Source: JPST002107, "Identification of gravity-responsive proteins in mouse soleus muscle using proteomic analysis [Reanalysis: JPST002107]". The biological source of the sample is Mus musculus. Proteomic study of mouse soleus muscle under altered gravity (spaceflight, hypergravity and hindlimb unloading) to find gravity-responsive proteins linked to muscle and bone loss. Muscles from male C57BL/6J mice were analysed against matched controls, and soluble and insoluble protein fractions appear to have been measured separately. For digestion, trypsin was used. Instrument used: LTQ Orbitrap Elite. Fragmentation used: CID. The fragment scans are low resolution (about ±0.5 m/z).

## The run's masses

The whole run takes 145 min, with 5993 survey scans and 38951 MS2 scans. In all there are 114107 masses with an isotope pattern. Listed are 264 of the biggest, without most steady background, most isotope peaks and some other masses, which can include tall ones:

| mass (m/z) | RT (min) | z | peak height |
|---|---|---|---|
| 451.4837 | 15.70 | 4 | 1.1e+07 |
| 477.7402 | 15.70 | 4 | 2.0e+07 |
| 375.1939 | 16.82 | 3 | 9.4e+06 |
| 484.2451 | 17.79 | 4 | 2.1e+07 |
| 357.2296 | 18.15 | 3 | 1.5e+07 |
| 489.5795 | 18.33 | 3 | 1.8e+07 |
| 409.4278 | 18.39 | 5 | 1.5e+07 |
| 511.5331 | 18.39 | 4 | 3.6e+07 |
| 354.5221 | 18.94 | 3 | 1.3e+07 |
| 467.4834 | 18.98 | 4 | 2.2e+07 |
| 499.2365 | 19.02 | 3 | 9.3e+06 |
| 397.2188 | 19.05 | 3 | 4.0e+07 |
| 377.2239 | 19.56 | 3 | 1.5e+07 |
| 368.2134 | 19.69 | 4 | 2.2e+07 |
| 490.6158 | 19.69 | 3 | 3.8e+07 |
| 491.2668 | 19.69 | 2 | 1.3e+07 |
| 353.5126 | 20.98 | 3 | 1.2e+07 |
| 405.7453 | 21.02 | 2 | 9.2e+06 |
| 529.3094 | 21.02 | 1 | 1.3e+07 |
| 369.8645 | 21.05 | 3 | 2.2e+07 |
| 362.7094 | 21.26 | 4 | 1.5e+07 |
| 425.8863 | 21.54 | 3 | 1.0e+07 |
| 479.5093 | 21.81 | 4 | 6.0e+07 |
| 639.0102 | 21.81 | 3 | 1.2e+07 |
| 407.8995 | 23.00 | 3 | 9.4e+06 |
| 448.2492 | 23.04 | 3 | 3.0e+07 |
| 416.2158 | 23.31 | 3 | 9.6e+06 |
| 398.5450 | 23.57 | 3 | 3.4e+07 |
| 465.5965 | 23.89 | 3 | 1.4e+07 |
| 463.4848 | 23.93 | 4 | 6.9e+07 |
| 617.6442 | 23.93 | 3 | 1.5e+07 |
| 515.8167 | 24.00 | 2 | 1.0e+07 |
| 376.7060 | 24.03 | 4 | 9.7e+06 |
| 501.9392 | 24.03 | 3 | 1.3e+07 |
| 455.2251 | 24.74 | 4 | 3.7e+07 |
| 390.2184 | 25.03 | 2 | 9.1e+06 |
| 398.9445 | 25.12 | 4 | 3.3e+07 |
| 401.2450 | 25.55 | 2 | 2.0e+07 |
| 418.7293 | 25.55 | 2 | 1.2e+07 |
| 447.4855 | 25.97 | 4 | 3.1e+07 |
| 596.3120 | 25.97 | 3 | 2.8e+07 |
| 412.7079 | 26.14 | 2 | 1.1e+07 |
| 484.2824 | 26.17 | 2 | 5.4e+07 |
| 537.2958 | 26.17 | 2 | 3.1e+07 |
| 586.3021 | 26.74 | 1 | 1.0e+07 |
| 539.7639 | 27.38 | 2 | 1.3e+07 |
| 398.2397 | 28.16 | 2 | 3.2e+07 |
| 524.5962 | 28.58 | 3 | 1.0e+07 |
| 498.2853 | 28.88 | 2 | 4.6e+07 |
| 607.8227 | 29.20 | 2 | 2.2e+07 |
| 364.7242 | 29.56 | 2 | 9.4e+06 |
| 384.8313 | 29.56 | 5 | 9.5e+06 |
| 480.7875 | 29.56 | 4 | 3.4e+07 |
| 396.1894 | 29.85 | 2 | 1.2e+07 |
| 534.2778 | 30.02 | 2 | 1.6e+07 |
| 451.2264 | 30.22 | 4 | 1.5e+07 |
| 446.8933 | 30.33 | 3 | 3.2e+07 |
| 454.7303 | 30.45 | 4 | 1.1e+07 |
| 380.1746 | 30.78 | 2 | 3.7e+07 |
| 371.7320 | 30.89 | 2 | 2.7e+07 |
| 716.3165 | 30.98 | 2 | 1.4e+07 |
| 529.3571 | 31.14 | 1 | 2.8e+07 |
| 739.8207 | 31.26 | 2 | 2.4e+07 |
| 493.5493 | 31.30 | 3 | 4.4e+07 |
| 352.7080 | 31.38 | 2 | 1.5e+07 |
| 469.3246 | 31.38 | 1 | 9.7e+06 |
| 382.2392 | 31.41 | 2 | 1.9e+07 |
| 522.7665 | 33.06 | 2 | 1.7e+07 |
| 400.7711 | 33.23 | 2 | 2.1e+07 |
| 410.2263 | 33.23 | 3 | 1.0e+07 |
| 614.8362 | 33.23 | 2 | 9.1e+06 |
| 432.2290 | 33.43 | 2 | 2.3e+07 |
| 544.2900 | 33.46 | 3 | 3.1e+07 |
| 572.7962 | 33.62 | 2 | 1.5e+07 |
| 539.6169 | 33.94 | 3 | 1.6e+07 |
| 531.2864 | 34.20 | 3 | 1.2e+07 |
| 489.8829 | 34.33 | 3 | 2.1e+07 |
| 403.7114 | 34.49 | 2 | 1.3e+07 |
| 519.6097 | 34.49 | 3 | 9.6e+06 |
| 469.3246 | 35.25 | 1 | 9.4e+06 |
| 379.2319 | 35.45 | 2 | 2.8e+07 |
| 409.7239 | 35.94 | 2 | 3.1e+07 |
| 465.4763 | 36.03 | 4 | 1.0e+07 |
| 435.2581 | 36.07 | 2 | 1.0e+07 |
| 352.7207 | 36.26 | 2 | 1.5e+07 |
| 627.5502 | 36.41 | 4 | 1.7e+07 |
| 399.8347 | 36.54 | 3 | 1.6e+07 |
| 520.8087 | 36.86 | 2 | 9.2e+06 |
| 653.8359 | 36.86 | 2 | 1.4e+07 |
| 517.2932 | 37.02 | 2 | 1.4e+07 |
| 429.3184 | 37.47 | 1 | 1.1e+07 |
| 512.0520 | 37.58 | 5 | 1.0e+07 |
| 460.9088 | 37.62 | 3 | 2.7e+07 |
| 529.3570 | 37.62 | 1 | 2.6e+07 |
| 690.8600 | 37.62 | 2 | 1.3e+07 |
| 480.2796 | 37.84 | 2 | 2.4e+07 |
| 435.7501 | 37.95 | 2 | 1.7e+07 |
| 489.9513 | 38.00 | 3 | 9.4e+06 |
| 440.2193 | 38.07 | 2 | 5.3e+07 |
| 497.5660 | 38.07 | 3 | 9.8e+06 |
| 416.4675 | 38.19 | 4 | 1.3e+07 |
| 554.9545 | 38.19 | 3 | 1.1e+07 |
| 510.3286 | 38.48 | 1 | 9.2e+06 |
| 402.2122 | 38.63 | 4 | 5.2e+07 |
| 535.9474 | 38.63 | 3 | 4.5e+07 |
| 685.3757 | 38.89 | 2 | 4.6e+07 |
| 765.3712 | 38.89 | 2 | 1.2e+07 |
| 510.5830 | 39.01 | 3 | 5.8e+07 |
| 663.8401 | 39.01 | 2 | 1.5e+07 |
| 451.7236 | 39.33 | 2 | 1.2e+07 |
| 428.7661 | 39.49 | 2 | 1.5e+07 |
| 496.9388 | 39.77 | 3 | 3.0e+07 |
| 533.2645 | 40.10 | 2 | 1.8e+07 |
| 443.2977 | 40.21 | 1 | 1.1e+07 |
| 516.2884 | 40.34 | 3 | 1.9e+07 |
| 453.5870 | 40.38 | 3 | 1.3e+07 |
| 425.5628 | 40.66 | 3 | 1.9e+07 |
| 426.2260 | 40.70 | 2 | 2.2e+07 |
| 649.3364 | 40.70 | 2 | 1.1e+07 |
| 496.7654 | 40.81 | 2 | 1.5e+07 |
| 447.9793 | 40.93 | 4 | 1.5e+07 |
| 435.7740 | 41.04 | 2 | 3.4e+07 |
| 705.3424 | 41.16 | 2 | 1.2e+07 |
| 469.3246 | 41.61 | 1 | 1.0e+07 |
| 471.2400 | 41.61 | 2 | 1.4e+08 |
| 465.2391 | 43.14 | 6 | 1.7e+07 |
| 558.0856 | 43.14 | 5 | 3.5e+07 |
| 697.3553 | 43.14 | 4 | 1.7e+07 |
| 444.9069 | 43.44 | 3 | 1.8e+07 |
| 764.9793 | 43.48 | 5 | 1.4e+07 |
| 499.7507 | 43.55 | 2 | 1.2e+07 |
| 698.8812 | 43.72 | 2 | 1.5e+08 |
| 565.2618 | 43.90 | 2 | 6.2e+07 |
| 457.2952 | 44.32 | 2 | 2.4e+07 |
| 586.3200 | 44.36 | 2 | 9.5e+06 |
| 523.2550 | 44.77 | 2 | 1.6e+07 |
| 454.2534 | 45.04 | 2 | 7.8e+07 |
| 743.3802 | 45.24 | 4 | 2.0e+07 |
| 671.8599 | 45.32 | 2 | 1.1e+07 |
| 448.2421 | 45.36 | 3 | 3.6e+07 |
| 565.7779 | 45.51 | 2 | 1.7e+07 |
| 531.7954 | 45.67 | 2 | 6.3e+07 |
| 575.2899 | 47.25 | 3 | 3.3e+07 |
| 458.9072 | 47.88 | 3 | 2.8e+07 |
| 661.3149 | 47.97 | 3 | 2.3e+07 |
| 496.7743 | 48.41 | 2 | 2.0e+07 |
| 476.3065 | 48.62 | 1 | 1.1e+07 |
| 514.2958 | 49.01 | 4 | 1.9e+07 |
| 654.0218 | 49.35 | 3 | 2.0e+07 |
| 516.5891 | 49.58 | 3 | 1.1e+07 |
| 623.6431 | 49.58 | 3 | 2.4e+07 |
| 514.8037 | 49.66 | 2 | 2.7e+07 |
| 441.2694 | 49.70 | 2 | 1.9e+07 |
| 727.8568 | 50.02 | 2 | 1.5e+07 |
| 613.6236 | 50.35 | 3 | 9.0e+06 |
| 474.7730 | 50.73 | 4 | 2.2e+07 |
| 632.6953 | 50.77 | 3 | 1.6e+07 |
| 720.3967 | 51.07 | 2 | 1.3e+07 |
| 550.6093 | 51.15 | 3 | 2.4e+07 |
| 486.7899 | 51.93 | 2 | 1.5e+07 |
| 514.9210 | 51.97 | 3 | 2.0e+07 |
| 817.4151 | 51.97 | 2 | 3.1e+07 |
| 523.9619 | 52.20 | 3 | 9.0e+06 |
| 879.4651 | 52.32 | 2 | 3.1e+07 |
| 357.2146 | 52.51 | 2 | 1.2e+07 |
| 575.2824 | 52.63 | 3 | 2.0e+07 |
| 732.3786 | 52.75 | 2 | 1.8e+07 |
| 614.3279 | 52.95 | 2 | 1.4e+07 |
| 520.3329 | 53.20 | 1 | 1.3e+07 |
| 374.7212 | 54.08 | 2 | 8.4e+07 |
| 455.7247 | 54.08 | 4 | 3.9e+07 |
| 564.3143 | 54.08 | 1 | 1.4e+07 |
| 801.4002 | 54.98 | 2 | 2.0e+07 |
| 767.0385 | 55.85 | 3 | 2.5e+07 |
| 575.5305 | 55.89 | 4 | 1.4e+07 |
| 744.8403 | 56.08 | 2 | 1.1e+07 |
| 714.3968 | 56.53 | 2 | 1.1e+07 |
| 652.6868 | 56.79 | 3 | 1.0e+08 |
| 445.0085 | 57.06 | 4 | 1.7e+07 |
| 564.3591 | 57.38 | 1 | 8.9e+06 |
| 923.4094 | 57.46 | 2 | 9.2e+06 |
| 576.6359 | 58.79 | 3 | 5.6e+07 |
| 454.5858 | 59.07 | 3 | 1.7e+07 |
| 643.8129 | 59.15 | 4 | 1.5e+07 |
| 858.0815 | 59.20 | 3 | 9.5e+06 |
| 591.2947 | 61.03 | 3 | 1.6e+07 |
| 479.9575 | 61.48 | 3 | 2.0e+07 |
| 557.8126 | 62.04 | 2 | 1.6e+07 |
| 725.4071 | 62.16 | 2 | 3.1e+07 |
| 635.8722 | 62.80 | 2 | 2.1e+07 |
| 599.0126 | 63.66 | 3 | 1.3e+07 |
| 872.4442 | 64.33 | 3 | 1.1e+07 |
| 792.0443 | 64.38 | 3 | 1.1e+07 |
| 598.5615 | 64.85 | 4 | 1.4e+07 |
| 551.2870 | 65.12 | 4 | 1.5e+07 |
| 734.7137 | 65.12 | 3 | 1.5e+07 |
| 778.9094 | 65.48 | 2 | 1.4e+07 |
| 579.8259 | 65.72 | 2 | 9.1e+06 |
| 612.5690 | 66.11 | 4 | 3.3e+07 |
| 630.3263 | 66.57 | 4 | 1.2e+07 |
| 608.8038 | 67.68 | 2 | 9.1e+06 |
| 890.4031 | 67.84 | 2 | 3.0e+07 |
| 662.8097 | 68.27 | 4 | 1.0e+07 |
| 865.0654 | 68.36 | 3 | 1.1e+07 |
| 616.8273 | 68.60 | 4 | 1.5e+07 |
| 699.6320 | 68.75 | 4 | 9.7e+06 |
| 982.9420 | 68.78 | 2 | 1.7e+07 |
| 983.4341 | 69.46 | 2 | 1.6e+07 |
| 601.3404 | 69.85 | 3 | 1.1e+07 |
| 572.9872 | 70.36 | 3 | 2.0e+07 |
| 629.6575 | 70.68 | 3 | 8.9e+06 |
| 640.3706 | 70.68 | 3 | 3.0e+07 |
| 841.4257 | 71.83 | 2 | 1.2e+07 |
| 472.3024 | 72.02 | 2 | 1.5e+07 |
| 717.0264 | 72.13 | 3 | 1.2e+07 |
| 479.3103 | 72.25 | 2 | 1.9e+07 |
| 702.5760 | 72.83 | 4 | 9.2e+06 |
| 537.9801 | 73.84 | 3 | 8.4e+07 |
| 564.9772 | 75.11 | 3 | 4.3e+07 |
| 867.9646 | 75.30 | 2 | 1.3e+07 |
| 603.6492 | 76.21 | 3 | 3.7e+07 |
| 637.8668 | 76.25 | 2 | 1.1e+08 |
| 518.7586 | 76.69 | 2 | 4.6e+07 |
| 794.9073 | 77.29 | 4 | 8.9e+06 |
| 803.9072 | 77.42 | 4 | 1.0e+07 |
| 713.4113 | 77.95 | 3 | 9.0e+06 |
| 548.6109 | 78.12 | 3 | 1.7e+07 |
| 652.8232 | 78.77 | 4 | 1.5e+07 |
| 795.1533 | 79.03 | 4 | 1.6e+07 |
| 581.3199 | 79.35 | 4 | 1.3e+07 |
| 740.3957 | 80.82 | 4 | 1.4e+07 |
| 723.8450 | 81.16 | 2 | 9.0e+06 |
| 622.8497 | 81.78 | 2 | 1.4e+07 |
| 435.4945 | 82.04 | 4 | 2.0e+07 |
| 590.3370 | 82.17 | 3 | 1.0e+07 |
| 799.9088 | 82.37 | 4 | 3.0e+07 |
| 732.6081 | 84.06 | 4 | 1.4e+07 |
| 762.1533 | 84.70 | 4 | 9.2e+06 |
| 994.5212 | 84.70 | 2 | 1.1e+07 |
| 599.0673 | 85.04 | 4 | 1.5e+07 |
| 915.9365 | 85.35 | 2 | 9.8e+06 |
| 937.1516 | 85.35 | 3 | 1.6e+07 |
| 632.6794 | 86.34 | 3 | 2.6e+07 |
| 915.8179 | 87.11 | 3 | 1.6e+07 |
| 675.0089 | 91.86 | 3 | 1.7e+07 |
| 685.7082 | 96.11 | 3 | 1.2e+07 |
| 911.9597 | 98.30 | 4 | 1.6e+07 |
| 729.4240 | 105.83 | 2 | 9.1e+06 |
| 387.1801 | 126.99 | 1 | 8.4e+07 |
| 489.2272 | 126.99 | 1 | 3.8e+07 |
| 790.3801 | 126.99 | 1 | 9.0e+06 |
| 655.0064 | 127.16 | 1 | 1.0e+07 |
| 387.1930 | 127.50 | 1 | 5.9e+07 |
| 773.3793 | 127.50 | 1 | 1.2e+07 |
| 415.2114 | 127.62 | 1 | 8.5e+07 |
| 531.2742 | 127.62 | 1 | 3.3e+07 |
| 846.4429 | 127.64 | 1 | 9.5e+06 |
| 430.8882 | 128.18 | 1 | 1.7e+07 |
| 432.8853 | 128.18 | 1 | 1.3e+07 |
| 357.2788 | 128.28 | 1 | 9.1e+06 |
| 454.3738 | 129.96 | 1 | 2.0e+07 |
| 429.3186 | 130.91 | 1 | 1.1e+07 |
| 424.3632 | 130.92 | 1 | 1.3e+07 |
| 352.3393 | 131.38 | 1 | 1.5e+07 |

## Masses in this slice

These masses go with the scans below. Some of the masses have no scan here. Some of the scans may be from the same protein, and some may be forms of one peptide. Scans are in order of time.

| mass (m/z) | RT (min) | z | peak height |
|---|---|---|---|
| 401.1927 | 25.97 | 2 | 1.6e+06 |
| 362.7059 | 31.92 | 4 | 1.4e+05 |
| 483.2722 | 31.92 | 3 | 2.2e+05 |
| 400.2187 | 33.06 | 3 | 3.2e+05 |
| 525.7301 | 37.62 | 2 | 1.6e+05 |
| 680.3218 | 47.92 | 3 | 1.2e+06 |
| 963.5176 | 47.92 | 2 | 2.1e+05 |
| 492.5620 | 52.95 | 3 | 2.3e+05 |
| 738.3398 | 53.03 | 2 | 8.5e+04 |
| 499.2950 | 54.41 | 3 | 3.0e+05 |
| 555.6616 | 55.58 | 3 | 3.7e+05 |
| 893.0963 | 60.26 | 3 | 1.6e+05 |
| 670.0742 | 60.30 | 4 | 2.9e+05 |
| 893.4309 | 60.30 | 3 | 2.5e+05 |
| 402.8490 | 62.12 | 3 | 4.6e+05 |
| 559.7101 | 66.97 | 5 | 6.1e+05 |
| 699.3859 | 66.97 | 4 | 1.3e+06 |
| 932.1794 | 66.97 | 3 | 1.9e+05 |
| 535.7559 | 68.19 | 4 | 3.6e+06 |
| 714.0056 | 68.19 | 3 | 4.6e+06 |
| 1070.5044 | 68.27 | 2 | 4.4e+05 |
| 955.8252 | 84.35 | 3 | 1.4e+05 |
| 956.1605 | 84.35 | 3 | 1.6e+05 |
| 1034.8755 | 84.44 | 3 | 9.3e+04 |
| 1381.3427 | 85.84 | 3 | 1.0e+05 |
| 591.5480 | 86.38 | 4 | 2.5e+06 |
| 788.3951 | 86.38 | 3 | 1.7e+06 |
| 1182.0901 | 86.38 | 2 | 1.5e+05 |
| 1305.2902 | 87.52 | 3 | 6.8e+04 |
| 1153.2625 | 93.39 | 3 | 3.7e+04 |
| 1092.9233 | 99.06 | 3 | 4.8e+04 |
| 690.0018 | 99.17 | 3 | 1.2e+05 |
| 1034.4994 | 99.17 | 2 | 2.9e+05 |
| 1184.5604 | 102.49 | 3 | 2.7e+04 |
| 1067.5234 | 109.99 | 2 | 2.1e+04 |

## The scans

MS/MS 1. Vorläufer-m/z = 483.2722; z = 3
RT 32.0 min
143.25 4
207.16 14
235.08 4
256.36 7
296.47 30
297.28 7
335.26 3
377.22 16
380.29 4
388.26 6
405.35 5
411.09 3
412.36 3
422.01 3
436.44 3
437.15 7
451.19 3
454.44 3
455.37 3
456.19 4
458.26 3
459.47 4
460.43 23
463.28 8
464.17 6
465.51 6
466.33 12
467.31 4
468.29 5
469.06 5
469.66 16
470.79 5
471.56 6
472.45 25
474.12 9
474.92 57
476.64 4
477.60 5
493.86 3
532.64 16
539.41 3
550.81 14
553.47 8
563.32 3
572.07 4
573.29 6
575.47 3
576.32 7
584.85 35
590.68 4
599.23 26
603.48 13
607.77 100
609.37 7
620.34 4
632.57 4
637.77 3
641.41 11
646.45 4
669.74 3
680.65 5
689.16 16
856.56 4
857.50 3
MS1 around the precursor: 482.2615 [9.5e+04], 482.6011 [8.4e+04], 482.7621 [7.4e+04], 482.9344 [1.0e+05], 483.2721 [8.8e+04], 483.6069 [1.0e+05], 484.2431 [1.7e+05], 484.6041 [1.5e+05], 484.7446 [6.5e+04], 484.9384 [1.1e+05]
Top hit: AYNNLIKDKVNR
Conf.: 99%
Source protein: Carnitine O-acetyltransferase (Crat, P47934)
Fragment ions: y3 at 388.26, y6^2+ at 380.29, y9^2+ at 550.81, y10^2+ at 607.77, y11^2+ at 689.16, b2 at 235.08, b4 at 463.28, b5 at 576.32, a2 at 207.16

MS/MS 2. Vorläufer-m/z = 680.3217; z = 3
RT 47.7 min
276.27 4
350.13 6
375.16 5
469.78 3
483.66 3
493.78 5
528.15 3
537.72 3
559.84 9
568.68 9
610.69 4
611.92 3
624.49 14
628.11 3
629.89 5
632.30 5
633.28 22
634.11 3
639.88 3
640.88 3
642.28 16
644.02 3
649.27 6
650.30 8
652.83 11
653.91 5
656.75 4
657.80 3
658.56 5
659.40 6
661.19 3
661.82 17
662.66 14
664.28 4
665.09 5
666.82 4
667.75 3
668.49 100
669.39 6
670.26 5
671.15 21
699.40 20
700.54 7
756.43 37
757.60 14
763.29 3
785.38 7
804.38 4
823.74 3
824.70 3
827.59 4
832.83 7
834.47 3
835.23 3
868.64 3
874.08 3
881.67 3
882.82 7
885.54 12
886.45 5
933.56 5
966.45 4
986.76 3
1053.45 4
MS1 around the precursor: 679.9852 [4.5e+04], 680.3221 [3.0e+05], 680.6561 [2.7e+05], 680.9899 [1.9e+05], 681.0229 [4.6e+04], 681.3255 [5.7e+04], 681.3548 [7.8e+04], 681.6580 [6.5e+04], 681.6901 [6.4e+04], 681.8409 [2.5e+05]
Top hit: [Carbamidomethyl]-AADKDTC[Carbamidomethyl]FSTEGPNLVTR
Conf.: 35%
Other possibilities: AADK[Carbamidomethyl]DTC[Carbamidomethyl]FSTEGPNLVTR (20%); AADKD[Carbamidomethyl]TC[Carbamidomethyl]FSTEGPNLVTR (10%); AAD[Carbamidomethyl]KDTC[Carbamidomethyl]FSTEGPNLVTR (5%)
The site of the modification is ambiguous.
Source protein: Albumin (Alb, P07724), if the peptide is right
Fragment ions under the best match: y2 at 276.27, y3 at 375.16, y6 at 699.40, y7 at 756.43, y8 at 885.54, y9^2+ at 493.78, b6 at 659.40, b8 at 966.45, b9 at 1053.45, b12^2+ at 671.15, b10-H2O^2+ at 568.68, b11-H2O^2+ at 633.28, b12-H2O^2+ at 661.82, b11^2+ or b6-NH3 at 642.28, y6 isotope at 700.54, y7 isotope at 757.60, y8 isotope at 886.45

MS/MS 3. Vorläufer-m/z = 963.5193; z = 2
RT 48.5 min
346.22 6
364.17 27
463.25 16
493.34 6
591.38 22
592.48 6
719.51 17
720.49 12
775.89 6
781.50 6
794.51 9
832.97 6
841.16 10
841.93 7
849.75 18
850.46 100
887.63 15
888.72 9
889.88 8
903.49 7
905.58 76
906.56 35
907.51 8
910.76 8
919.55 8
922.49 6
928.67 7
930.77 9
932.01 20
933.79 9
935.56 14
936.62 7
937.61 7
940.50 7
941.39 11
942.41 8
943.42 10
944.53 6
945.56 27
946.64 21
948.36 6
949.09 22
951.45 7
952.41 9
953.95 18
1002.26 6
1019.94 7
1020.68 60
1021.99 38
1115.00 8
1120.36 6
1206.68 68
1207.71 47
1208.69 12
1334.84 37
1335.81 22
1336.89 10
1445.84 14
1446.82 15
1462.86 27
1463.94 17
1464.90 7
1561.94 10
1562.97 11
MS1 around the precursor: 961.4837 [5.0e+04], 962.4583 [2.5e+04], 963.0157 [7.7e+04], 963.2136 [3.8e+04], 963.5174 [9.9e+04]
Top hit: LIHVQKWN[Deamidated]GQETTLTR with an M+1 precursor
Conf.: 70%
Other possibilities: LIHVQKWNGQ[Deamidated]ETTLTR with an M+1 precursor (15%)
Source protein: Fatty acid-binding protein, heart (Fabp3, P11404)
Fragment ions under the best match: y10 at 1206.68, y11 at 1334.84, y12 at 1462.86, y13 at 1561.94, y13^2+ at 781.50, b3 at 364.17, b4 at 463.25, b6 at 719.51, y12-NH3 at 1445.84, y14-H2O^2+ at 841.16, b3-H2O at 346.22, b7-H2O at 887.63, y5 or b5 at 591.38, y8 or b7 at 905.58, y9 or b8 at 1020.68, precursor-H2O^2+ at 953.95, y10 isotope at 1207.71, y11 isotope at 1335.81, y12-NH3 isotope at 1446.82, y12 isotope at 1463.94, y13 isotope at 1562.97

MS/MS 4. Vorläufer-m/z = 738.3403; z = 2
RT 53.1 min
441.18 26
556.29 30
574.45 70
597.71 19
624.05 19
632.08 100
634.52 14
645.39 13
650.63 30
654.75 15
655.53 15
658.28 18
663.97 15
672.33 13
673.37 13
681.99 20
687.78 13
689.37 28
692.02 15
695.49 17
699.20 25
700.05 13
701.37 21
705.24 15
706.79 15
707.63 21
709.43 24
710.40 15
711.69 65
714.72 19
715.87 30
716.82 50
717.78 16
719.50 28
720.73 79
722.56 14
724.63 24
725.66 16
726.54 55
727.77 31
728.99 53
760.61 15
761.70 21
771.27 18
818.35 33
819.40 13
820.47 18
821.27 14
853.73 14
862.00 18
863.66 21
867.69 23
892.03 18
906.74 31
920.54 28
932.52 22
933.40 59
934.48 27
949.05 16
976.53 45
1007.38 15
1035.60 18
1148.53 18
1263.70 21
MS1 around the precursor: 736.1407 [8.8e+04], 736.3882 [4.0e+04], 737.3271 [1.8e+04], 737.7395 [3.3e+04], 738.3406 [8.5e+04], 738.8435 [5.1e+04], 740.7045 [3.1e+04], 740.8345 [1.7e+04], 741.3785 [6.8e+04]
Top hit: LVDSKN[Deamidated]FDDYMK
Conf.: 95%
Source protein: Fatty acid-binding protein, heart (Fabp3, P11404)
Fragment ions: y3 at 441.18, y4 at 556.29, y6 at 818.35, y7 at 933.40, y9 at 1148.53, y11^2+ at 681.99, b6 at 658.28, b8 at 920.54, b9 at 1035.60, y6 isotope at 819.40, y7 isotope at 934.48

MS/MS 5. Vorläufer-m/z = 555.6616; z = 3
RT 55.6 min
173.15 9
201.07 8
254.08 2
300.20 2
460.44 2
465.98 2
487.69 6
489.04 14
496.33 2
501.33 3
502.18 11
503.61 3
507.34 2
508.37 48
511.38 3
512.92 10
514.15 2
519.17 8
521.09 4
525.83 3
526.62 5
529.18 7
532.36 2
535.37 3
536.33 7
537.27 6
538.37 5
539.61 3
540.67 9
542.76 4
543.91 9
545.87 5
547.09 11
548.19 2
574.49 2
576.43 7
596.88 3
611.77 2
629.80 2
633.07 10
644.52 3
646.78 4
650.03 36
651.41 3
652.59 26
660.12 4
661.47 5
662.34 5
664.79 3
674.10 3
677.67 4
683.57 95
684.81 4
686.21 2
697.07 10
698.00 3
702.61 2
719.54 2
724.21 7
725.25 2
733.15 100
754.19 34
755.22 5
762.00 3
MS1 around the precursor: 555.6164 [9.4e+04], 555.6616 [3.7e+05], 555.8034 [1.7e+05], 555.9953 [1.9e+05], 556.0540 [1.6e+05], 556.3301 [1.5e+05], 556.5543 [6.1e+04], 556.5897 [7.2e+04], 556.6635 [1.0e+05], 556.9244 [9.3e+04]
Top hit: none found

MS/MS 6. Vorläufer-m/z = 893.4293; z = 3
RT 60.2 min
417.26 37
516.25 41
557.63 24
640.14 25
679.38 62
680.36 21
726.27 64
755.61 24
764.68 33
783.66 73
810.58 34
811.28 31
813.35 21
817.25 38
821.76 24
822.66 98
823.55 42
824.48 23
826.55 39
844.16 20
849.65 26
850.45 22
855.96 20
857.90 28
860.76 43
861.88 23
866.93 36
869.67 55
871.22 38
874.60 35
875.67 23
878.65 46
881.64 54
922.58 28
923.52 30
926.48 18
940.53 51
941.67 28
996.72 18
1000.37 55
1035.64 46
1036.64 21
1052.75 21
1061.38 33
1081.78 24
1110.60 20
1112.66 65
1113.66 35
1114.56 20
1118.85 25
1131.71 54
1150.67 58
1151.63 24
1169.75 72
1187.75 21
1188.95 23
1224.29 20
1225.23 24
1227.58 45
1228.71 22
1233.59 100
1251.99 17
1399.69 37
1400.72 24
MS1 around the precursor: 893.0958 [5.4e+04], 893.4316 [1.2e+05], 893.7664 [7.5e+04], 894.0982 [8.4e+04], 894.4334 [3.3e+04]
Top hit: IVKTDEHVIDQ[Deamidated]GDDGDNFYVIER
Conf.: 40%
Other possibilities: IVKTDEHVIDQGDDGDNFYVIER with an M+1 precursor (15%); IVKTDEHVIDQGDDGDN[Deamidated]FYVIER (5%)
Source protein: cAMP-dependent protein kinase type II-alpha regulatory subunit (Prkar2a, P12367), if the peptide is right
Fragment ions under the best match: y3 at 417.26, y4 at 516.25, y5 at 679.38, y6 at 826.55, y7 at 940.53, y9 at 1112.66, y10 at 1227.58, y12 at 1399.69, y13^2+ at 764.68, y14^2+ at 822.66, y18^2+ at 1061.38, y19^2+ at 1118.85, y20^2+ at 1169.75, y21^2+ at 1233.59, y22^3+ at 855.96, b8 at 922.58, b9 at 1035.64, b10 at 1150.67, b13^2+ at 726.27, b18^2+ at 1000.37, b20^2+ at 1131.71, y7-NH3 at 923.52, y14-H2O^2+ at 813.35, y18-H2O^2+ at 1052.75, y5 isotope at 680.36, y7 isotope at 941.67, b9 isotope at 1036.64, y9 isotope at 1113.66, b10 isotope at 1151.63, y10 isotope at 1228.71, y12 isotope at 1400.72

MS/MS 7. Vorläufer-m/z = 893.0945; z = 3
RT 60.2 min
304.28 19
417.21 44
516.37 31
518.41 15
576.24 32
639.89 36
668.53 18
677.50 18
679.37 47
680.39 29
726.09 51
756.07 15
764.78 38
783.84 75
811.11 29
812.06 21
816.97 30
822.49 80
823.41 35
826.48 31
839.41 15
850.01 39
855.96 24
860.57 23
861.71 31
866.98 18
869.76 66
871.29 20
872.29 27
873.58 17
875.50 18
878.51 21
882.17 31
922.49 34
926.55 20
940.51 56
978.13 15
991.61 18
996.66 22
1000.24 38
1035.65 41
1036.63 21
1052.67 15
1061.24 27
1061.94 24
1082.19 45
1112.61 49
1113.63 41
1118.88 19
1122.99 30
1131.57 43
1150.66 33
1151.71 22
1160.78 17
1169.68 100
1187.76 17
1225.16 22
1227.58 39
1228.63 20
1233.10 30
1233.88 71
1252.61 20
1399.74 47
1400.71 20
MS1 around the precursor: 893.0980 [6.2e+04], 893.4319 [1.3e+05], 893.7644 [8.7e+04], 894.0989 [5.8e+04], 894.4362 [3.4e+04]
Top hit: IVKTDEHVIDQGDDGDNFYVIER
Conf.: 99%
Source protein: cAMP-dependent protein kinase type II-alpha regulatory subunit (Prkar2a, P12367)
Fragment ions: y2 at 304.28, y3 at 417.21, y4 at 516.37, y5 at 679.37, y6 at 826.48, y7 at 940.51, y9 at 1112.61, y10 at 1227.58, y12 at 1399.74, y13^2+ at 764.78, y15^2+ at 878.51, y17^2+ at 996.66, y18^2+ at 1061.24, y19^2+ at 1118.88, y21^2+ at 1233.10, b8 at 922.49, b9 at 1035.65, b9^2+ at 518.41, b10 at 1150.66, b11^2+ at 639.89, b12^2+ at 668.53, b13^2+ at 726.09, b14^2+ at 783.84, b16^2+ at 869.76, b17^2+ at 926.55, b18^2+ at 1000.24, b21^2+ at 1187.76, b16-H2O^2+ at 860.57, b9 isotope at 1036.63, y9 isotope at 1113.63, b10 isotope at 1151.71, y10 isotope at 1228.63, y12 isotope at 1400.71

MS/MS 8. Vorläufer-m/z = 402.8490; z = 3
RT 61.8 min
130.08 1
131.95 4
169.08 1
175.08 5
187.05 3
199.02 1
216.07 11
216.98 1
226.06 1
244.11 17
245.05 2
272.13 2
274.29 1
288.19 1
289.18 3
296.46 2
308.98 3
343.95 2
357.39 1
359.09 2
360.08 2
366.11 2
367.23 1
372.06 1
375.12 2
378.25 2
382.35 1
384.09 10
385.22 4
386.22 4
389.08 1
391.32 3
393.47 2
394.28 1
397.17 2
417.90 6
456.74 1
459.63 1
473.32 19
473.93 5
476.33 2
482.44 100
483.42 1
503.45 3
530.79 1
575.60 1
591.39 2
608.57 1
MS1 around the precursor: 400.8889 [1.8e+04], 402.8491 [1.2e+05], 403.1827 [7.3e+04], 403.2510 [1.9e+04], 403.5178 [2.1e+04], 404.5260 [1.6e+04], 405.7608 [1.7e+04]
Top hit: ENGADEDTISR
Conf.: 85%
Source protein: Mitogen-activated protein kinase kinase kinase 5 (Map3k5, O35099)
Fragment ions: y1 at 175.08, y5 at 591.39, y9^2+ at 482.44, b7^2+ at 366.11, a2 at 216.07, b2 or b5^2+ at 244.11, b9^2+ or y9-H2O^2+ at 473.32

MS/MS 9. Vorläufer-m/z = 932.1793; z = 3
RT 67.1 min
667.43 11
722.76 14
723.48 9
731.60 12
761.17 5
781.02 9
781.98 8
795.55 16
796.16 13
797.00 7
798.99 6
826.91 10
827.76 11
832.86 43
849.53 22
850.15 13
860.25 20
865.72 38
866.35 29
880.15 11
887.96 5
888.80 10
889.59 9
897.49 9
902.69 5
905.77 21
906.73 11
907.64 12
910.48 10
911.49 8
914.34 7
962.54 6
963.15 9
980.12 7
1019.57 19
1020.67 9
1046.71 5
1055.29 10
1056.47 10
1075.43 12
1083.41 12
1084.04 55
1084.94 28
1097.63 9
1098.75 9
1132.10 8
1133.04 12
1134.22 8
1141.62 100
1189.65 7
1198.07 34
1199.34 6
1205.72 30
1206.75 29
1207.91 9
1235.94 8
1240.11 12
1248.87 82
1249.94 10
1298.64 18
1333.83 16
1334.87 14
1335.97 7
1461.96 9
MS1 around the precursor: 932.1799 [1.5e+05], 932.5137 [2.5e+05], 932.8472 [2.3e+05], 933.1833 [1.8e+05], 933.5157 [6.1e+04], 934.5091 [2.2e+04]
Top hit: SLVTLDGGKLIHVQKWNGQETTLTR
Conf.: 90%
Source protein: Fatty acid-binding protein, heart (Fabp3, P11404)
Fragment ions: y9 at 1019.57, y10 at 1205.72, y11 at 1333.83, y13^2+ at 781.02, y14^2+ at 849.53, y16^2+ at 962.54, y18^2+ at 1055.29, y19^2+ at 1084.04, y20^3+ at 761.17, y21^2+ at 1198.07, y21^3+ at 798.99, y22^3+ at 832.86, y23^3+ at 865.72, b14 at 1461.96, b15^2+ at 795.55, b16^2+ at 888.80, b13^2+ or y11^2+ at 667.43, y12^2+ or b14^2+ at 731.60, y9 isotope at 1020.67, y11 isotope at 1334.87

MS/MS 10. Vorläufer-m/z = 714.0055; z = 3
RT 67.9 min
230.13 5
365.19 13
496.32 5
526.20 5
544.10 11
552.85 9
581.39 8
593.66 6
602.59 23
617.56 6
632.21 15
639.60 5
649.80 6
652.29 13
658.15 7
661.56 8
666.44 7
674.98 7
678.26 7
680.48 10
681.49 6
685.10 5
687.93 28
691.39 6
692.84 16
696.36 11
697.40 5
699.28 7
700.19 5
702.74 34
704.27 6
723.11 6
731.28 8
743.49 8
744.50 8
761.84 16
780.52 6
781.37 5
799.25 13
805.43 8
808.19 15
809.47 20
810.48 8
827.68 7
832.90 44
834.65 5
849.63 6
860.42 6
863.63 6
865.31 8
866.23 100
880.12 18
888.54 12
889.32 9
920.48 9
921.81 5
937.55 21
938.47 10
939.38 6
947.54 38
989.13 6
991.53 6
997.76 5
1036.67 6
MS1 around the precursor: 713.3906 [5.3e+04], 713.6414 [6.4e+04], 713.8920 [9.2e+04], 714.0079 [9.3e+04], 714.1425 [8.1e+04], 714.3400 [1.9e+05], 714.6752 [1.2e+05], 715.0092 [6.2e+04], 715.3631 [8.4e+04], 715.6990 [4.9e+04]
Top hit: C[Carbamidomethyl]SYDEHAKLVQEVTDFAK
Conf.: 99%
Source protein: Albumin (Alb, P07724)
Fragment ions: y3 at 365.19, y5 at 581.39, y6 at 680.48, y7 at 809.47, y8 at 937.55, y9 at 1036.67, y11^2+ at 639.60, y12^2+ at 674.98, y13^2+ at 743.49, y14^2+ at 808.19, b4 at 526.20, b8 at 991.53, b9^2+ at 552.85, b10^2+ at 602.59, b13^2+ at 780.52, b15^2+ at 888.54, b17^2+ at 997.76, y8-NH3 at 920.48, b2-H2O at 230.13, y7 isotope at 810.48, y8 isotope at 938.47

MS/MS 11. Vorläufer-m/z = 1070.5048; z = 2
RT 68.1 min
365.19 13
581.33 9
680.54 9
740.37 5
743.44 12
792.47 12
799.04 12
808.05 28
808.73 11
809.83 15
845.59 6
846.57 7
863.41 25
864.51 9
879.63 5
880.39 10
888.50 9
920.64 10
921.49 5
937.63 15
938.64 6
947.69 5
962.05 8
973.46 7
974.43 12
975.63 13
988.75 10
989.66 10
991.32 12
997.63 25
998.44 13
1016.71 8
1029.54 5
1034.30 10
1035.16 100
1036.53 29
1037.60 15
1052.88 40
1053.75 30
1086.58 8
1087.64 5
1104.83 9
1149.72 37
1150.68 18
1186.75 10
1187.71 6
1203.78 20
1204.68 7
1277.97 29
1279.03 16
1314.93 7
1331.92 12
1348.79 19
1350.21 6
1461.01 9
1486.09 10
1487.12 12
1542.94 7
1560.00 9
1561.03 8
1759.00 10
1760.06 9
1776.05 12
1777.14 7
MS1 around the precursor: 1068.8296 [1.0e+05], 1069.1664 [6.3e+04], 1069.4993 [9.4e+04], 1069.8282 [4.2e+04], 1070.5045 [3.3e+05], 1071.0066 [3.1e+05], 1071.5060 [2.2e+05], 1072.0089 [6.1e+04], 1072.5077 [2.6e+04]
The same neutral mass as scan 10, at another charge and at about the same time. Shared peaks include scan 10's b17^2+, y3, y5, y6, y8, y9, y13^2+ and y14^2+.
Top hit: C[Carbamidomethyl]SYDEHAKLVQEVTDFAK
Conf.: 99%
Source protein: Albumin (Alb, P07724)
Fragment ions: y3 at 365.19, y5 at 581.33, y6 at 680.54, y8 at 937.63, y9 at 1036.53, y10 at 1149.72, y11 at 1277.97, y12 at 1348.79, y13 at 1486.09, y13^2+ at 743.44, y14^2+ at 808.05, b7 at 863.41, b8 at 991.32, b9 at 1104.83, b10 at 1203.78, b13 at 1560.00, b15 at 1776.05, b15^2+ at 888.50, b16^2+ at 962.05, b17^2+ at 997.63, y8-NH3 at 920.64, b7-H2O at 845.59, b8-H2O at 973.46, b8-NH3 at 974.43, b9-H2O at 1086.58, b10-NH3 at 1186.75, b11-NH3 at 1314.93, b13-NH3 at 1542.94, b15-NH3 at 1759.00, b6 or y7-NH3 at 792.47, y12-NH3 or b11 at 1331.92, b7 isotope at 864.51, y8-NH3 isotope at 921.49, y8 isotope at 938.64, y9 isotope at 1037.60, y10 isotope at 1150.68, b10-NH3 isotope at 1187.71, b10 isotope at 1204.68, y11 isotope at 1279.03, b13 isotope at 1561.03, b15-NH3 isotope at 1760.06, b15 isotope at 1777.14

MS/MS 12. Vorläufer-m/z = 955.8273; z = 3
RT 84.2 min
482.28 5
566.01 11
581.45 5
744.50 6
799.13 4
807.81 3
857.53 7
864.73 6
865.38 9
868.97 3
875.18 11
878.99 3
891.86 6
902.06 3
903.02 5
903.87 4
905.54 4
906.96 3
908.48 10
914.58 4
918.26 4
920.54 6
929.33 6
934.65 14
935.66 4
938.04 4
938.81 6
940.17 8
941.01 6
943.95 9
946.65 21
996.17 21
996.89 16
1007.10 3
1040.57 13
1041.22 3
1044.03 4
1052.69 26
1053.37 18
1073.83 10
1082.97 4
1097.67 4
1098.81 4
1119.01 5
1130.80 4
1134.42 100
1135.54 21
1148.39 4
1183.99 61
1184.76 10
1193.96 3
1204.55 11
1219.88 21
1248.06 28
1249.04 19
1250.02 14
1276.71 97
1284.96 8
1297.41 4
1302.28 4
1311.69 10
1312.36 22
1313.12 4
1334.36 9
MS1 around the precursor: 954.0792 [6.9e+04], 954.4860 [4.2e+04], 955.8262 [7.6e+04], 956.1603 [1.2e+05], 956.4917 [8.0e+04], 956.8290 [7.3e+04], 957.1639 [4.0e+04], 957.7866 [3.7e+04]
Top hit: GSVAGGAVYLVYDQELLGPSDKSEAALR
Conf.: 90%
Source protein: MICOS complex subunit MIC13 (Micos13, Q8R404)
Fragment ions: y11^2+ at 566.01, y16^2+ at 865.38, y17^2+ at 946.65, y18^2+ at 996.17, y19^2+ at 1052.69, y20^2+ at 1134.42, y21^2+ at 1183.99, y23^2+ at 1248.06, y25^2+ at 1311.69, b7-H2O at 482.28, b10-H2O at 857.53, y25^3+ or b10 at 875.18

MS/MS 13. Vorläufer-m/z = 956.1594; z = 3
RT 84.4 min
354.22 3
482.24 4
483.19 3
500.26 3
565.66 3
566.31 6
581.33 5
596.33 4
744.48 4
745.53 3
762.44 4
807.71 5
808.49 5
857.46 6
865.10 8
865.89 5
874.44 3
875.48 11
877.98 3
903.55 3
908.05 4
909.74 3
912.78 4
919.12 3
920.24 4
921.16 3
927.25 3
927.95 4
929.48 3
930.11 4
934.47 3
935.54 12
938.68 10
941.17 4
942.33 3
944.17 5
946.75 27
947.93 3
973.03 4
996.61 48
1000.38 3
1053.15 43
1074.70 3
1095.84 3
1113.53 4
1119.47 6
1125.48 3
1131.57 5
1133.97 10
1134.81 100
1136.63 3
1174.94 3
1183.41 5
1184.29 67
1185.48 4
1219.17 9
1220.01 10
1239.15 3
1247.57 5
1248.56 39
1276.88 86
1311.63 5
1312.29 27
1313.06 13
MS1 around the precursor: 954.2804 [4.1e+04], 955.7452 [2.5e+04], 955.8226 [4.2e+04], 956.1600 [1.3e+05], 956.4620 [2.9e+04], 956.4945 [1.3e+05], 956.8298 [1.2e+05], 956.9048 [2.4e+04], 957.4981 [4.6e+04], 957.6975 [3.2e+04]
Top hit: not identified

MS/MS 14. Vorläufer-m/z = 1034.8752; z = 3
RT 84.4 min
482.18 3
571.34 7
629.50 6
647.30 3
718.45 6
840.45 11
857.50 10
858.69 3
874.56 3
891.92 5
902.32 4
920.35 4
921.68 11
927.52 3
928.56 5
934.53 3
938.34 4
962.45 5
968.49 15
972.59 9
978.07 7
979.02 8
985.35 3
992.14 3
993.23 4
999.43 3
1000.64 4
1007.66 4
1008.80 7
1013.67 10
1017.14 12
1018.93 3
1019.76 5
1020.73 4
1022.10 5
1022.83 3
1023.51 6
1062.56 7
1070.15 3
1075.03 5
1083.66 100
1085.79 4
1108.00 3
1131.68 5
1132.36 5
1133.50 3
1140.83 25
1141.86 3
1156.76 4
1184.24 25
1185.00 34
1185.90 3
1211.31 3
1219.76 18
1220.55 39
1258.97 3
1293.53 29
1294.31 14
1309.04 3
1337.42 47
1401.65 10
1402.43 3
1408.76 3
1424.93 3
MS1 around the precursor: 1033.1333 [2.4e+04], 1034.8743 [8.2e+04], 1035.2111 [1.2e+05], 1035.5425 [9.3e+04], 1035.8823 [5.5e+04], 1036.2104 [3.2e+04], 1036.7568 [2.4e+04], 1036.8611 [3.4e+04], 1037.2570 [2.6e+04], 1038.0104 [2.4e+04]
Top hit: EATESFASDPILYRPVAVALDTK[Carbamidomethyl]GPEIR
Conf.: 60%
Other possibilities: EATESFASDPILYRPVAVALDTKGPE[Carbamidomethyl]IR (10%)
The site of the modification is ambiguous.
Source protein: Pyruvate kinase PKM (Pkm, P52480), if the peptide is right
Fragment ions under the best match: y5 at 571.34, y7 at 857.50, y8 at 972.59, y9 at 1085.79, y10 at 1156.76, y16^2+ at 921.68, y17^2+ at 978.07, y20^2+ at 1140.83, y21^2+ at 1184.24, y22^2+ at 1219.76, y23^2+ at 1293.53, y25^2+ at 1401.65, y26^3+ at 968.49, b9 at 938.34, b6-H2O at 647.30, b9-H2O at 920.35, y7-NH3 or y15^2+ at 840.45, y7 isotope at 858.69

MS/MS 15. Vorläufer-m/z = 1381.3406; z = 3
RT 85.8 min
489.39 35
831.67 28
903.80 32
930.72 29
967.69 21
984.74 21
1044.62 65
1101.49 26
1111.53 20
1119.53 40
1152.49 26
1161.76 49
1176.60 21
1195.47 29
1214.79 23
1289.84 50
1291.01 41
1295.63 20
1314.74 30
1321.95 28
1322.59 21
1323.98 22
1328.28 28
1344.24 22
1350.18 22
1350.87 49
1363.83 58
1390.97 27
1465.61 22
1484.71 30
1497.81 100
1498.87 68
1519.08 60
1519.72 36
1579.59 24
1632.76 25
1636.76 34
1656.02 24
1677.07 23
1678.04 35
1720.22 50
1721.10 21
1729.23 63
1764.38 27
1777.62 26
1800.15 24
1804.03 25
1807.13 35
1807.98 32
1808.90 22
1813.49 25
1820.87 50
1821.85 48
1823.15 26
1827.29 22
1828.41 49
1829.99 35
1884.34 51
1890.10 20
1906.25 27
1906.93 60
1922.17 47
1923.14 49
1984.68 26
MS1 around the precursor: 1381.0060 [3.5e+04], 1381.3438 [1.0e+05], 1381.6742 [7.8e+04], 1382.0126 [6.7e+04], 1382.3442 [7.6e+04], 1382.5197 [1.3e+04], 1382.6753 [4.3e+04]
Top hit: AADEVAEGKLNDHFPLVVWQTGSGTQTNMNVNEVISNR with an M+1 precursor
Conf.: 45%
Other possibilities: AADEVAEGKLN[Deamidated]DHFPLVVWQTGSGTQTNMNVNEVISNR (20%)
A deamidated peptide is hard to tell from a heavier isotope of the unmodified one.
Source protein: Fumarate hydratase, mitochondrial (Fh, P97807), if the peptide is right
Fragment ions under the best match: y4 at 489.39, y7 at 831.67, y8 at 930.72, y9 at 1044.62, y11 at 1289.84, y12 at 1390.97, y13 at 1519.08, y15 at 1677.07, y17 at 1820.87, y18 at 1922.17, y28^2+ at 1579.59, y33^2+ at 1828.41, y35^3+ at 1295.63, b10 at 984.74, b13 at 1350.87, b14 at 1497.81, b17 at 1807.13, b18 at 1906.25, b31^2+ at 1656.02, b33^2+ at 1777.62, b34^2+ at 1827.29, y17-NH3 at 1804.03, b10-NH3 at 967.69, b21-H2O^2+ at 1152.49, y11 isotope at 1291.01, b14 isotope at 1498.87, b17 isotope at 1807.98, y17 isotope at 1821.85, y18 isotope at 1923.14

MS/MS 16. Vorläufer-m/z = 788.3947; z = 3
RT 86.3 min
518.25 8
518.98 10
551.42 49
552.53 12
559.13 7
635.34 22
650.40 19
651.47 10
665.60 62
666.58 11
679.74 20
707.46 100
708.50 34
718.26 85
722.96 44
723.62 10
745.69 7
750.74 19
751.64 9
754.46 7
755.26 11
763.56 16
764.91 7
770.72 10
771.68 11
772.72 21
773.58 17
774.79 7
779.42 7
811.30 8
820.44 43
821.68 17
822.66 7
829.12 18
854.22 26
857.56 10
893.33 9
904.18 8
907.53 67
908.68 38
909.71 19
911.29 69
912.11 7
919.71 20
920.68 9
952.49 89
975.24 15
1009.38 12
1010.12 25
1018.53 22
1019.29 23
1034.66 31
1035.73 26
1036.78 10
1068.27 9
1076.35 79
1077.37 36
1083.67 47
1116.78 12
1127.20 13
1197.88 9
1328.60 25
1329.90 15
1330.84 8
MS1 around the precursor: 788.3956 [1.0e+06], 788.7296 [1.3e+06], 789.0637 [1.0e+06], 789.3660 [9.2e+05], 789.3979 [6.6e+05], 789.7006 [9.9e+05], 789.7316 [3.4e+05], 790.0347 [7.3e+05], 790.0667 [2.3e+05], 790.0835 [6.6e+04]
Top hit: LVDSKNFDDYMKSLGVGFATR
Conf.: 99%
Source protein: Fatty acid-binding protein, heart (Fabp3, P11404)
Fragment ions: y5 at 551.42, y6 at 650.40, y7 at 707.46, y8 at 820.44, y9 at 907.53, y12 at 1329.90, y12^2+ at 665.60, y13^2+ at 722.96, y15^2+ at 854.22, y16^2+ at 911.29, y17^2+ at 975.24, y18^2+ at 1018.53, y18^3+ at 679.74, y19^2+ at 1076.35, b8 at 919.71, b9 at 1034.66, b11 at 1328.60, b13^2+ at 772.72, b14^2+ at 829.12, b15^2+ at 857.56, b18^2+ at 1009.38, b13-H2O^2+ at 763.56, y5 isotope at 552.53, y6 isotope at 651.47, y7 isotope at 708.50, y9 isotope at 908.68, b8 isotope at 920.68, y12 isotope at 1330.84

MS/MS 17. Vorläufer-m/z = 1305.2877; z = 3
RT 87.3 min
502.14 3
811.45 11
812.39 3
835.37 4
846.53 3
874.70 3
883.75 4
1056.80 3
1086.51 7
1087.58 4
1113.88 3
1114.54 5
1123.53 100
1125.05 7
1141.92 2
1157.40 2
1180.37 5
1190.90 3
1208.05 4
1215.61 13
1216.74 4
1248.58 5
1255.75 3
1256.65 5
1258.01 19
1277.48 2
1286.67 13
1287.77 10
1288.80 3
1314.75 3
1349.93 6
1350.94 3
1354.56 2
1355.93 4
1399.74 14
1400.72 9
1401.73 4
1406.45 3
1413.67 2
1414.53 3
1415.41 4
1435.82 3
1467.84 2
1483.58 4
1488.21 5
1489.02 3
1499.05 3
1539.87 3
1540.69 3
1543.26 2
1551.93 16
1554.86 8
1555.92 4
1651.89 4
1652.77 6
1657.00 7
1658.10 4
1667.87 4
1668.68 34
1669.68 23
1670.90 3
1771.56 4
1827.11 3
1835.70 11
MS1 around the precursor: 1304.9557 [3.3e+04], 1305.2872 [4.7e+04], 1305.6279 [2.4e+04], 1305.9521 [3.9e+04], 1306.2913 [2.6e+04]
Top hit: KYEATLEKC[Carbamidomethyl]C[Carbamidomethyl]AEAN[Deamidated]PPAC[Carbamidomethyl]YGTVLAEFQPLVEEPK
Conf.: 40%
Source protein: Albumin (Alb, P07724), if the peptide is right
Fragment ions: y4 at 502.14, y7 at 811.45, y9 at 1086.51, y10 at 1215.61, y11 at 1286.67, y12 at 1399.74, y15 at 1657.00, b7 at 835.37, b9 at 1123.53, b11 at 1354.56, b12 at 1483.58, b13 at 1554.86, b22^2+ at 1258.01, b23^2+ at 1314.75, b25^2+ at 1414.53, b26^2+ at 1488.21, b27^2+ at 1551.93, b32^2+ at 1835.70, y7 isotope at 812.39, y9 isotope at 1087.58, y10 isotope at 1216.74, y11 isotope at 1287.77, y12 isotope at 1400.72, b13 isotope at 1555.92, y15 isotope at 1658.10

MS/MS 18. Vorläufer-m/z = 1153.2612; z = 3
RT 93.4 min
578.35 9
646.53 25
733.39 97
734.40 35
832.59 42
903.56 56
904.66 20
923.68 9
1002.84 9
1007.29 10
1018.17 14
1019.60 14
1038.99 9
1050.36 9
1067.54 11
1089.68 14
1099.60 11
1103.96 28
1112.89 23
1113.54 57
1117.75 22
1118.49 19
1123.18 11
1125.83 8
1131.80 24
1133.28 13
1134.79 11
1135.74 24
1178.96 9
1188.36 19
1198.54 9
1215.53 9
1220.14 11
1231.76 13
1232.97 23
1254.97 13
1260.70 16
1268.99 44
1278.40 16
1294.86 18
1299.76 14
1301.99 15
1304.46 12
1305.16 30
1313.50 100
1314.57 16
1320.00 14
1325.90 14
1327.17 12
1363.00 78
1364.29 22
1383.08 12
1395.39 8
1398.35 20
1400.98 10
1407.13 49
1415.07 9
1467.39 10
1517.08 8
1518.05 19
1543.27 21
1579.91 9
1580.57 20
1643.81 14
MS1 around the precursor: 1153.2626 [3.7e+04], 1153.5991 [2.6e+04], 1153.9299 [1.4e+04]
Top hit: LK[Carboxymethyl]PPFPADVGVFGC[Carbamidomethyl]PTTVANVETVAVSPTIC[Carbamidomethyl]R
Conf.: 30%
Source protein: NADH dehydrogenase [ubiquinone] flavoprotein 1, mitochondrial (Ndufv1, Q91YT0), if the peptide is right
Fragment ions: y5 at 646.53, y6 at 733.39, y7 at 832.59, y8 at 903.56, y9 at 1002.84, y14 at 1517.08, y30^2+ at 1579.91, b19^2+ at 1007.29, b21^2+ at 1113.54, b24^2+ at 1278.40, b25^2+ at 1313.50, b26^2+ at 1363.00, b27^2+ at 1407.13, y6 isotope at 734.40, y8 isotope at 904.66

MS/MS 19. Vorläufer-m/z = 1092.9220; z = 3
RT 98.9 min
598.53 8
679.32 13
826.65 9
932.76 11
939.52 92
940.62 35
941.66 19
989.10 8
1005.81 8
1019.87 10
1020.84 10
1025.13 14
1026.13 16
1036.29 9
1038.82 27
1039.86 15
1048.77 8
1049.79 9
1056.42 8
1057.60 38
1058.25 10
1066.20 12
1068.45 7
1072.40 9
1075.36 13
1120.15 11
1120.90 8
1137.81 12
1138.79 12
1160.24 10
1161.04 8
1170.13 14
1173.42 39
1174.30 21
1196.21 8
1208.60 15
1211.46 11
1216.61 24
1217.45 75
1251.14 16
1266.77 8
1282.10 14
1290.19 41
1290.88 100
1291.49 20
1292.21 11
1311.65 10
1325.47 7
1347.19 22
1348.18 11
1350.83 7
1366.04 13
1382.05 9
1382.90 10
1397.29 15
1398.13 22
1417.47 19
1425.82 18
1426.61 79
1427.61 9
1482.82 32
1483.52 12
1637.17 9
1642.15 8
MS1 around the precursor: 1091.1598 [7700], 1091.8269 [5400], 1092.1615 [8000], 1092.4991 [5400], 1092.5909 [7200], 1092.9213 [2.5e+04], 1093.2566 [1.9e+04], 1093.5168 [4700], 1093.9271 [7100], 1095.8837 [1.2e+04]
Top hit: ALQLGTLFSPAEALKVGVVDEVVPEDQVHSK with an M+1 precursor
Conf.: 80%
Source protein: Enoyl-CoA delta isomerase 1, mitochondrial (Eci1, P42125), if the peptide is right
Fragment ions: y5 at 598.53, y8 at 939.52, y10 at 1137.81, y11 at 1266.77, y17^2+ at 932.76, y18^2+ at 989.10, y22^2+ at 1173.42, y23^2+ at 1216.61, y24^2+ at 1290.19, y25^2+ at 1347.19, y26^2+ at 1397.29, y27^2+ at 1425.82, b20^2+ at 1005.81, b24^2+ at 1217.45, b7-H2O at 679.32, b23-H2O^2+ at 1160.24, y8 isotope at 940.62

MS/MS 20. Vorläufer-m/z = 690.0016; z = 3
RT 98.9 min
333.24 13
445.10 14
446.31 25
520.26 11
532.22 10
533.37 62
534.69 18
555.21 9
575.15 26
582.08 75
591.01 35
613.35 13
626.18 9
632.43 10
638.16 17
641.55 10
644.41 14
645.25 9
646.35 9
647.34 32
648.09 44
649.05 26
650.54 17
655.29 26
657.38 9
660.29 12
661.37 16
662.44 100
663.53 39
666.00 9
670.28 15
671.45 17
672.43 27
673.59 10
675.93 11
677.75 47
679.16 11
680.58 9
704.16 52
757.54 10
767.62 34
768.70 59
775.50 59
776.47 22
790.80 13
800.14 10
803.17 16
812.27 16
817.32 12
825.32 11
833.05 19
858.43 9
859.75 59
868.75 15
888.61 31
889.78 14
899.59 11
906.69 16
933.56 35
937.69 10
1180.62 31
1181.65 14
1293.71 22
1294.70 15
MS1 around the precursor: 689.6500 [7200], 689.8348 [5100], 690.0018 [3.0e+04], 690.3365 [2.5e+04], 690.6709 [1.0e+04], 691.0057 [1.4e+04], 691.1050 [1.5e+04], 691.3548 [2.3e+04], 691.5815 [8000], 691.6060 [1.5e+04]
Top hit: GAGAYIC[Carbamidomethyl]GEETALIESIEGK
Conf.: 90%
Source protein: NADH dehydrogenase [ubiquinone] flavoprotein 1, mitochondrial (Ndufv1, Q91YT0)
Fragment ions: y3 at 333.24, y4 at 446.31, y6 at 662.44, y7 at 775.50, y8 at 888.61, y15^2+ at 825.32, y16^2+ at 906.69, b12 at 1180.62, b12^2+ at 591.01, b13 at 1293.71, b13^2+ at 647.34, b14^2+ at 704.16, b16^2+ at 812.27, b17^2+ at 868.75, y6-H2O at 644.41, y7-H2O at 757.54, b12-H2O^2+ at 582.08, b16-H2O^2+ at 803.17, b17-H2O^2+ at 859.75, y5 or b6 at 533.37, y14^2+ or b15^2+ at 768.70, y6 isotope at 663.53, y7 isotope at 776.47, y8 isotope at 889.78, b12 isotope at 1181.65, b13 isotope at 1294.70

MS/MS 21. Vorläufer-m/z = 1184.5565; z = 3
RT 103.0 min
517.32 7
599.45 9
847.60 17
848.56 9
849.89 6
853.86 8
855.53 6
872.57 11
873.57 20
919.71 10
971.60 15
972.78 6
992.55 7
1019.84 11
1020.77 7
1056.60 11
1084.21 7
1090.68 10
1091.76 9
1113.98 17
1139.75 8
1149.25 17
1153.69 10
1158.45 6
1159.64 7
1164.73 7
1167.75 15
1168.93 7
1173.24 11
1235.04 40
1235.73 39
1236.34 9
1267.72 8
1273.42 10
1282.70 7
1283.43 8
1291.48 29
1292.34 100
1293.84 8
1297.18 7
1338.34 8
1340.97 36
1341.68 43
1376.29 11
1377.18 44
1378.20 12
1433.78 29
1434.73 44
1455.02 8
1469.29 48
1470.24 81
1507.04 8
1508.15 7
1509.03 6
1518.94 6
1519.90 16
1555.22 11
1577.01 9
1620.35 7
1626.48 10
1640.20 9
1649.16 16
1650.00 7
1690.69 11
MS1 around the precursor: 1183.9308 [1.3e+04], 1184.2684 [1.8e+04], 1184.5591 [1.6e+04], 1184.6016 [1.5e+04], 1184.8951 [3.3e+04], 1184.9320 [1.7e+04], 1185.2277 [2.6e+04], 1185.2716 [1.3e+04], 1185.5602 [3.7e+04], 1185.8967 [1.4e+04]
Top hit: [Carbamidomethyl]-AEGSDVANAVLDGADC[Carbamidomethyl]IMLSGETAKGDYPLEAVR
Conf.: 15%
Other possibilities: AEGSD[Carbamidomethyl]VANAVLDGADC[Carbamidomethyl]IMLSGETAKGDYPLEAVR (10%); AE[Carbamidomethyl]GSDVANAVLDGADC[Carbamidomethyl]IMLSGETAKGDYPLEAVR (10%)
The site of the modification is ambiguous.
Source protein: Pyruvate kinase PKM (Pkm, P52480), if the peptide is right
Fragment ions under the best match: y7 at 847.60, y9 at 1019.84, y16^2+ at 853.86, y23^2+ at 1235.04, y24^2+ at 1291.48, y25^2+ at 1340.97, y26^2+ at 1376.29, b5 at 517.32, b9 at 872.57, b10 at 971.60, b23^2+ at 1167.75, b28^2+ at 1434.73, b32^2+ at 1640.20, y21-H2O^2+ at 1139.75, a11 at 1056.60, y7 isotope at 848.56, b10 isotope at 972.78, y9 isotope at 1020.77

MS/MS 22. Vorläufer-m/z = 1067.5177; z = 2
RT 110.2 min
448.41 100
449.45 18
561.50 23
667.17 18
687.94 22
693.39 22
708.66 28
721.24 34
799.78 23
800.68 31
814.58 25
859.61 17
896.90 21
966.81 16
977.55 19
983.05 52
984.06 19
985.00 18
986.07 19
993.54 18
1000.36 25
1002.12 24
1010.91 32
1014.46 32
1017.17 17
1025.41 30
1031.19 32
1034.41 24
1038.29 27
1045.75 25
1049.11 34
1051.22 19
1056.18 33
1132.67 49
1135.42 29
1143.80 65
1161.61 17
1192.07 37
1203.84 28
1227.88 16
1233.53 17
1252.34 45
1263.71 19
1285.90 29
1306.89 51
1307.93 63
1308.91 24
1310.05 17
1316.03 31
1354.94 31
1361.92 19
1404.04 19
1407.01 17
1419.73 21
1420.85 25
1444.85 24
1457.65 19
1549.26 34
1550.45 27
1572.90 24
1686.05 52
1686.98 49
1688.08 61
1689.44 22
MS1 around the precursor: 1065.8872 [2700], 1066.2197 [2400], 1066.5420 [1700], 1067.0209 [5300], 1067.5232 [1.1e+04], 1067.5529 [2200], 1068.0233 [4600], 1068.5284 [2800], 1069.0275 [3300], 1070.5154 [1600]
Top hit: ALADDVELYC[Carbamidomethyl]FQFLPFGK with an M+1 precursor
Conf.: 25%
Source protein: Carnitine O-palmitoyltransferase 1, muscle isoform (Cpt1b, Q924X2), if the peptide is right
Fragment ions: y4 at 448.41, y5 at 561.50, y6 at 708.66, y9 at 1143.80, y10 at 1306.89, y11 at 1419.73, b13 at 1572.90, b14 at 1686.05, b10-H2O at 1132.67, a8 at 799.78, y4 isotope at 449.45, b14 isotope at 1686.98

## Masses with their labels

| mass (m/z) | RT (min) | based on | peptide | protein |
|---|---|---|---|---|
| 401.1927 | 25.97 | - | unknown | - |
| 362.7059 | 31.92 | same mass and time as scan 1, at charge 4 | AYNNLIKDKVNR | Crat |
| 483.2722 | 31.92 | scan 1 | AYNNLIKDKVNR | Crat |
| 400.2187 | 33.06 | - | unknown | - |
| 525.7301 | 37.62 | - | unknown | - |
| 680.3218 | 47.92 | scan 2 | [Carbamidomethyl]-AADKDTC[Carbamidomethyl]FSTEGPNLVTR (only a guess) | Alb, if the peptide is right |
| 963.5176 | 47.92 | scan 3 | LIHVQKWN[Deamidated]GQETTLTR with an M+1 precursor (uncertain) | Fabp3 |
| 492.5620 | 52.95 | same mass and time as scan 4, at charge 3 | LVDSKN[Deamidated]FDDYMK | Fabp3 |
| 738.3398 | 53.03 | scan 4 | LVDSKN[Deamidated]FDDYMK | Fabp3 |
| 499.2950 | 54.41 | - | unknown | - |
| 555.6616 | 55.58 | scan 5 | unknown | - |
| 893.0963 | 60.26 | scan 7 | IVKTDEHVIDQGDDGDNFYVIER | Prkar2a |
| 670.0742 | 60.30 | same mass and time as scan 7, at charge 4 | IVKTDEHVIDQGDDGDNFYVIER | Prkar2a |
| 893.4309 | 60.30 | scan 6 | IVKTDEHVIDQ[Deamidated]GDDGDNFYVIER (only a guess) | Prkar2a, if the peptide is right |
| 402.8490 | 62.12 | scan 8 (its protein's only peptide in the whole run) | ENGADEDTISR | Map3k5 (rests on one peptide) |
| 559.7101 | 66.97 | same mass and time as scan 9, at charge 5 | SLVTLDGGKLIHVQKWNGQETTLTR | Fabp3 |
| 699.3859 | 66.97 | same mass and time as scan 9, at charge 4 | SLVTLDGGKLIHVQKWNGQETTLTR | Fabp3 |
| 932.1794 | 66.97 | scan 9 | SLVTLDGGKLIHVQKWNGQETTLTR | Fabp3 |
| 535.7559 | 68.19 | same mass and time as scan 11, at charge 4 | C[Carbamidomethyl]SYDEHAKLVQEVTDFAK | Alb |
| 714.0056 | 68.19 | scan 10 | C[Carbamidomethyl]SYDEHAKLVQEVTDFAK | Alb |
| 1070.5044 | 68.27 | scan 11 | C[Carbamidomethyl]SYDEHAKLVQEVTDFAK | Alb |
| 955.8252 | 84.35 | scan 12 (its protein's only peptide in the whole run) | GSVAGGAVYLVYDQELLGPSDKSEAALR | Micos13 (rests on one peptide) |
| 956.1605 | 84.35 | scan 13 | unknown | - |
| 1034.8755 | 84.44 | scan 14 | EATESFASDPILYRPVAVALDTK[Carbamidomethyl]GPEIR (uncertain) | Pkm, if the peptide is right |
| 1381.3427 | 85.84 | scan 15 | AADEVAEGKLNDHFPLVVWQTGSGTQTNMNVNEVISNR with an M+1 precursor (only a guess) | Fh, if the peptide is right |
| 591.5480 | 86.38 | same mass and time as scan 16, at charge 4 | LVDSKNFDDYMKSLGVGFATR | Fabp3 |
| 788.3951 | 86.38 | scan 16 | LVDSKNFDDYMKSLGVGFATR | Fabp3 |
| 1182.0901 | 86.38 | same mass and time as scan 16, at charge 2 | LVDSKNFDDYMKSLGVGFATR | Fabp3 |
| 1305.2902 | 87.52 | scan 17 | KYEATLEKC[Carbamidomethyl]C[Carbamidomethyl]AEAN[Deamidated]PPAC[Carbamidomethyl]YGTVLAEFQPLVEEPK (only a guess) | Alb, if the peptide is right |
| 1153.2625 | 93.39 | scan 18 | LK[Carboxymethyl]PPFPADVGVFGC[Carbamidomethyl]PTTVANVETVAVSPTIC[Carbamidomethyl]R (only a guess) | Ndufv1, if the peptide is right |
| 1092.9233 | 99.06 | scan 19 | ALQLGTLFSPAEALKVGVVDEVVPEDQVHSK with an M+1 precursor (uncertain) | Eci1, if the peptide is right |
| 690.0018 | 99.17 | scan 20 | GAGAYIC[Carbamidomethyl]GEETALIESIEGK | Ndufv1 |
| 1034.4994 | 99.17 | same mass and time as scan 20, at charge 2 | GAGAYIC[Carbamidomethyl]GEETALIESIEGK | Ndufv1 |
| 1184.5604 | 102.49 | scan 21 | [Carbamidomethyl]-AEGSDVANAVLDGADC[Carbamidomethyl]IMLSGETAKGDYPLEAVR (only a guess) | Pkm, if the peptide is right |
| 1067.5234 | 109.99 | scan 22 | ALADDVELYC[Carbamidomethyl]FQFLPFGK with an M+1 precursor (only a guess) | Cpt1b, if the peptide is right |

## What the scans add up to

- Scans 3, 4, 9 and 16: 4 peptides of Fatty acid-binding protein, heart (Fabp3, P11404). These scans cover residues 11-31 and 83-107 of its 133 residues.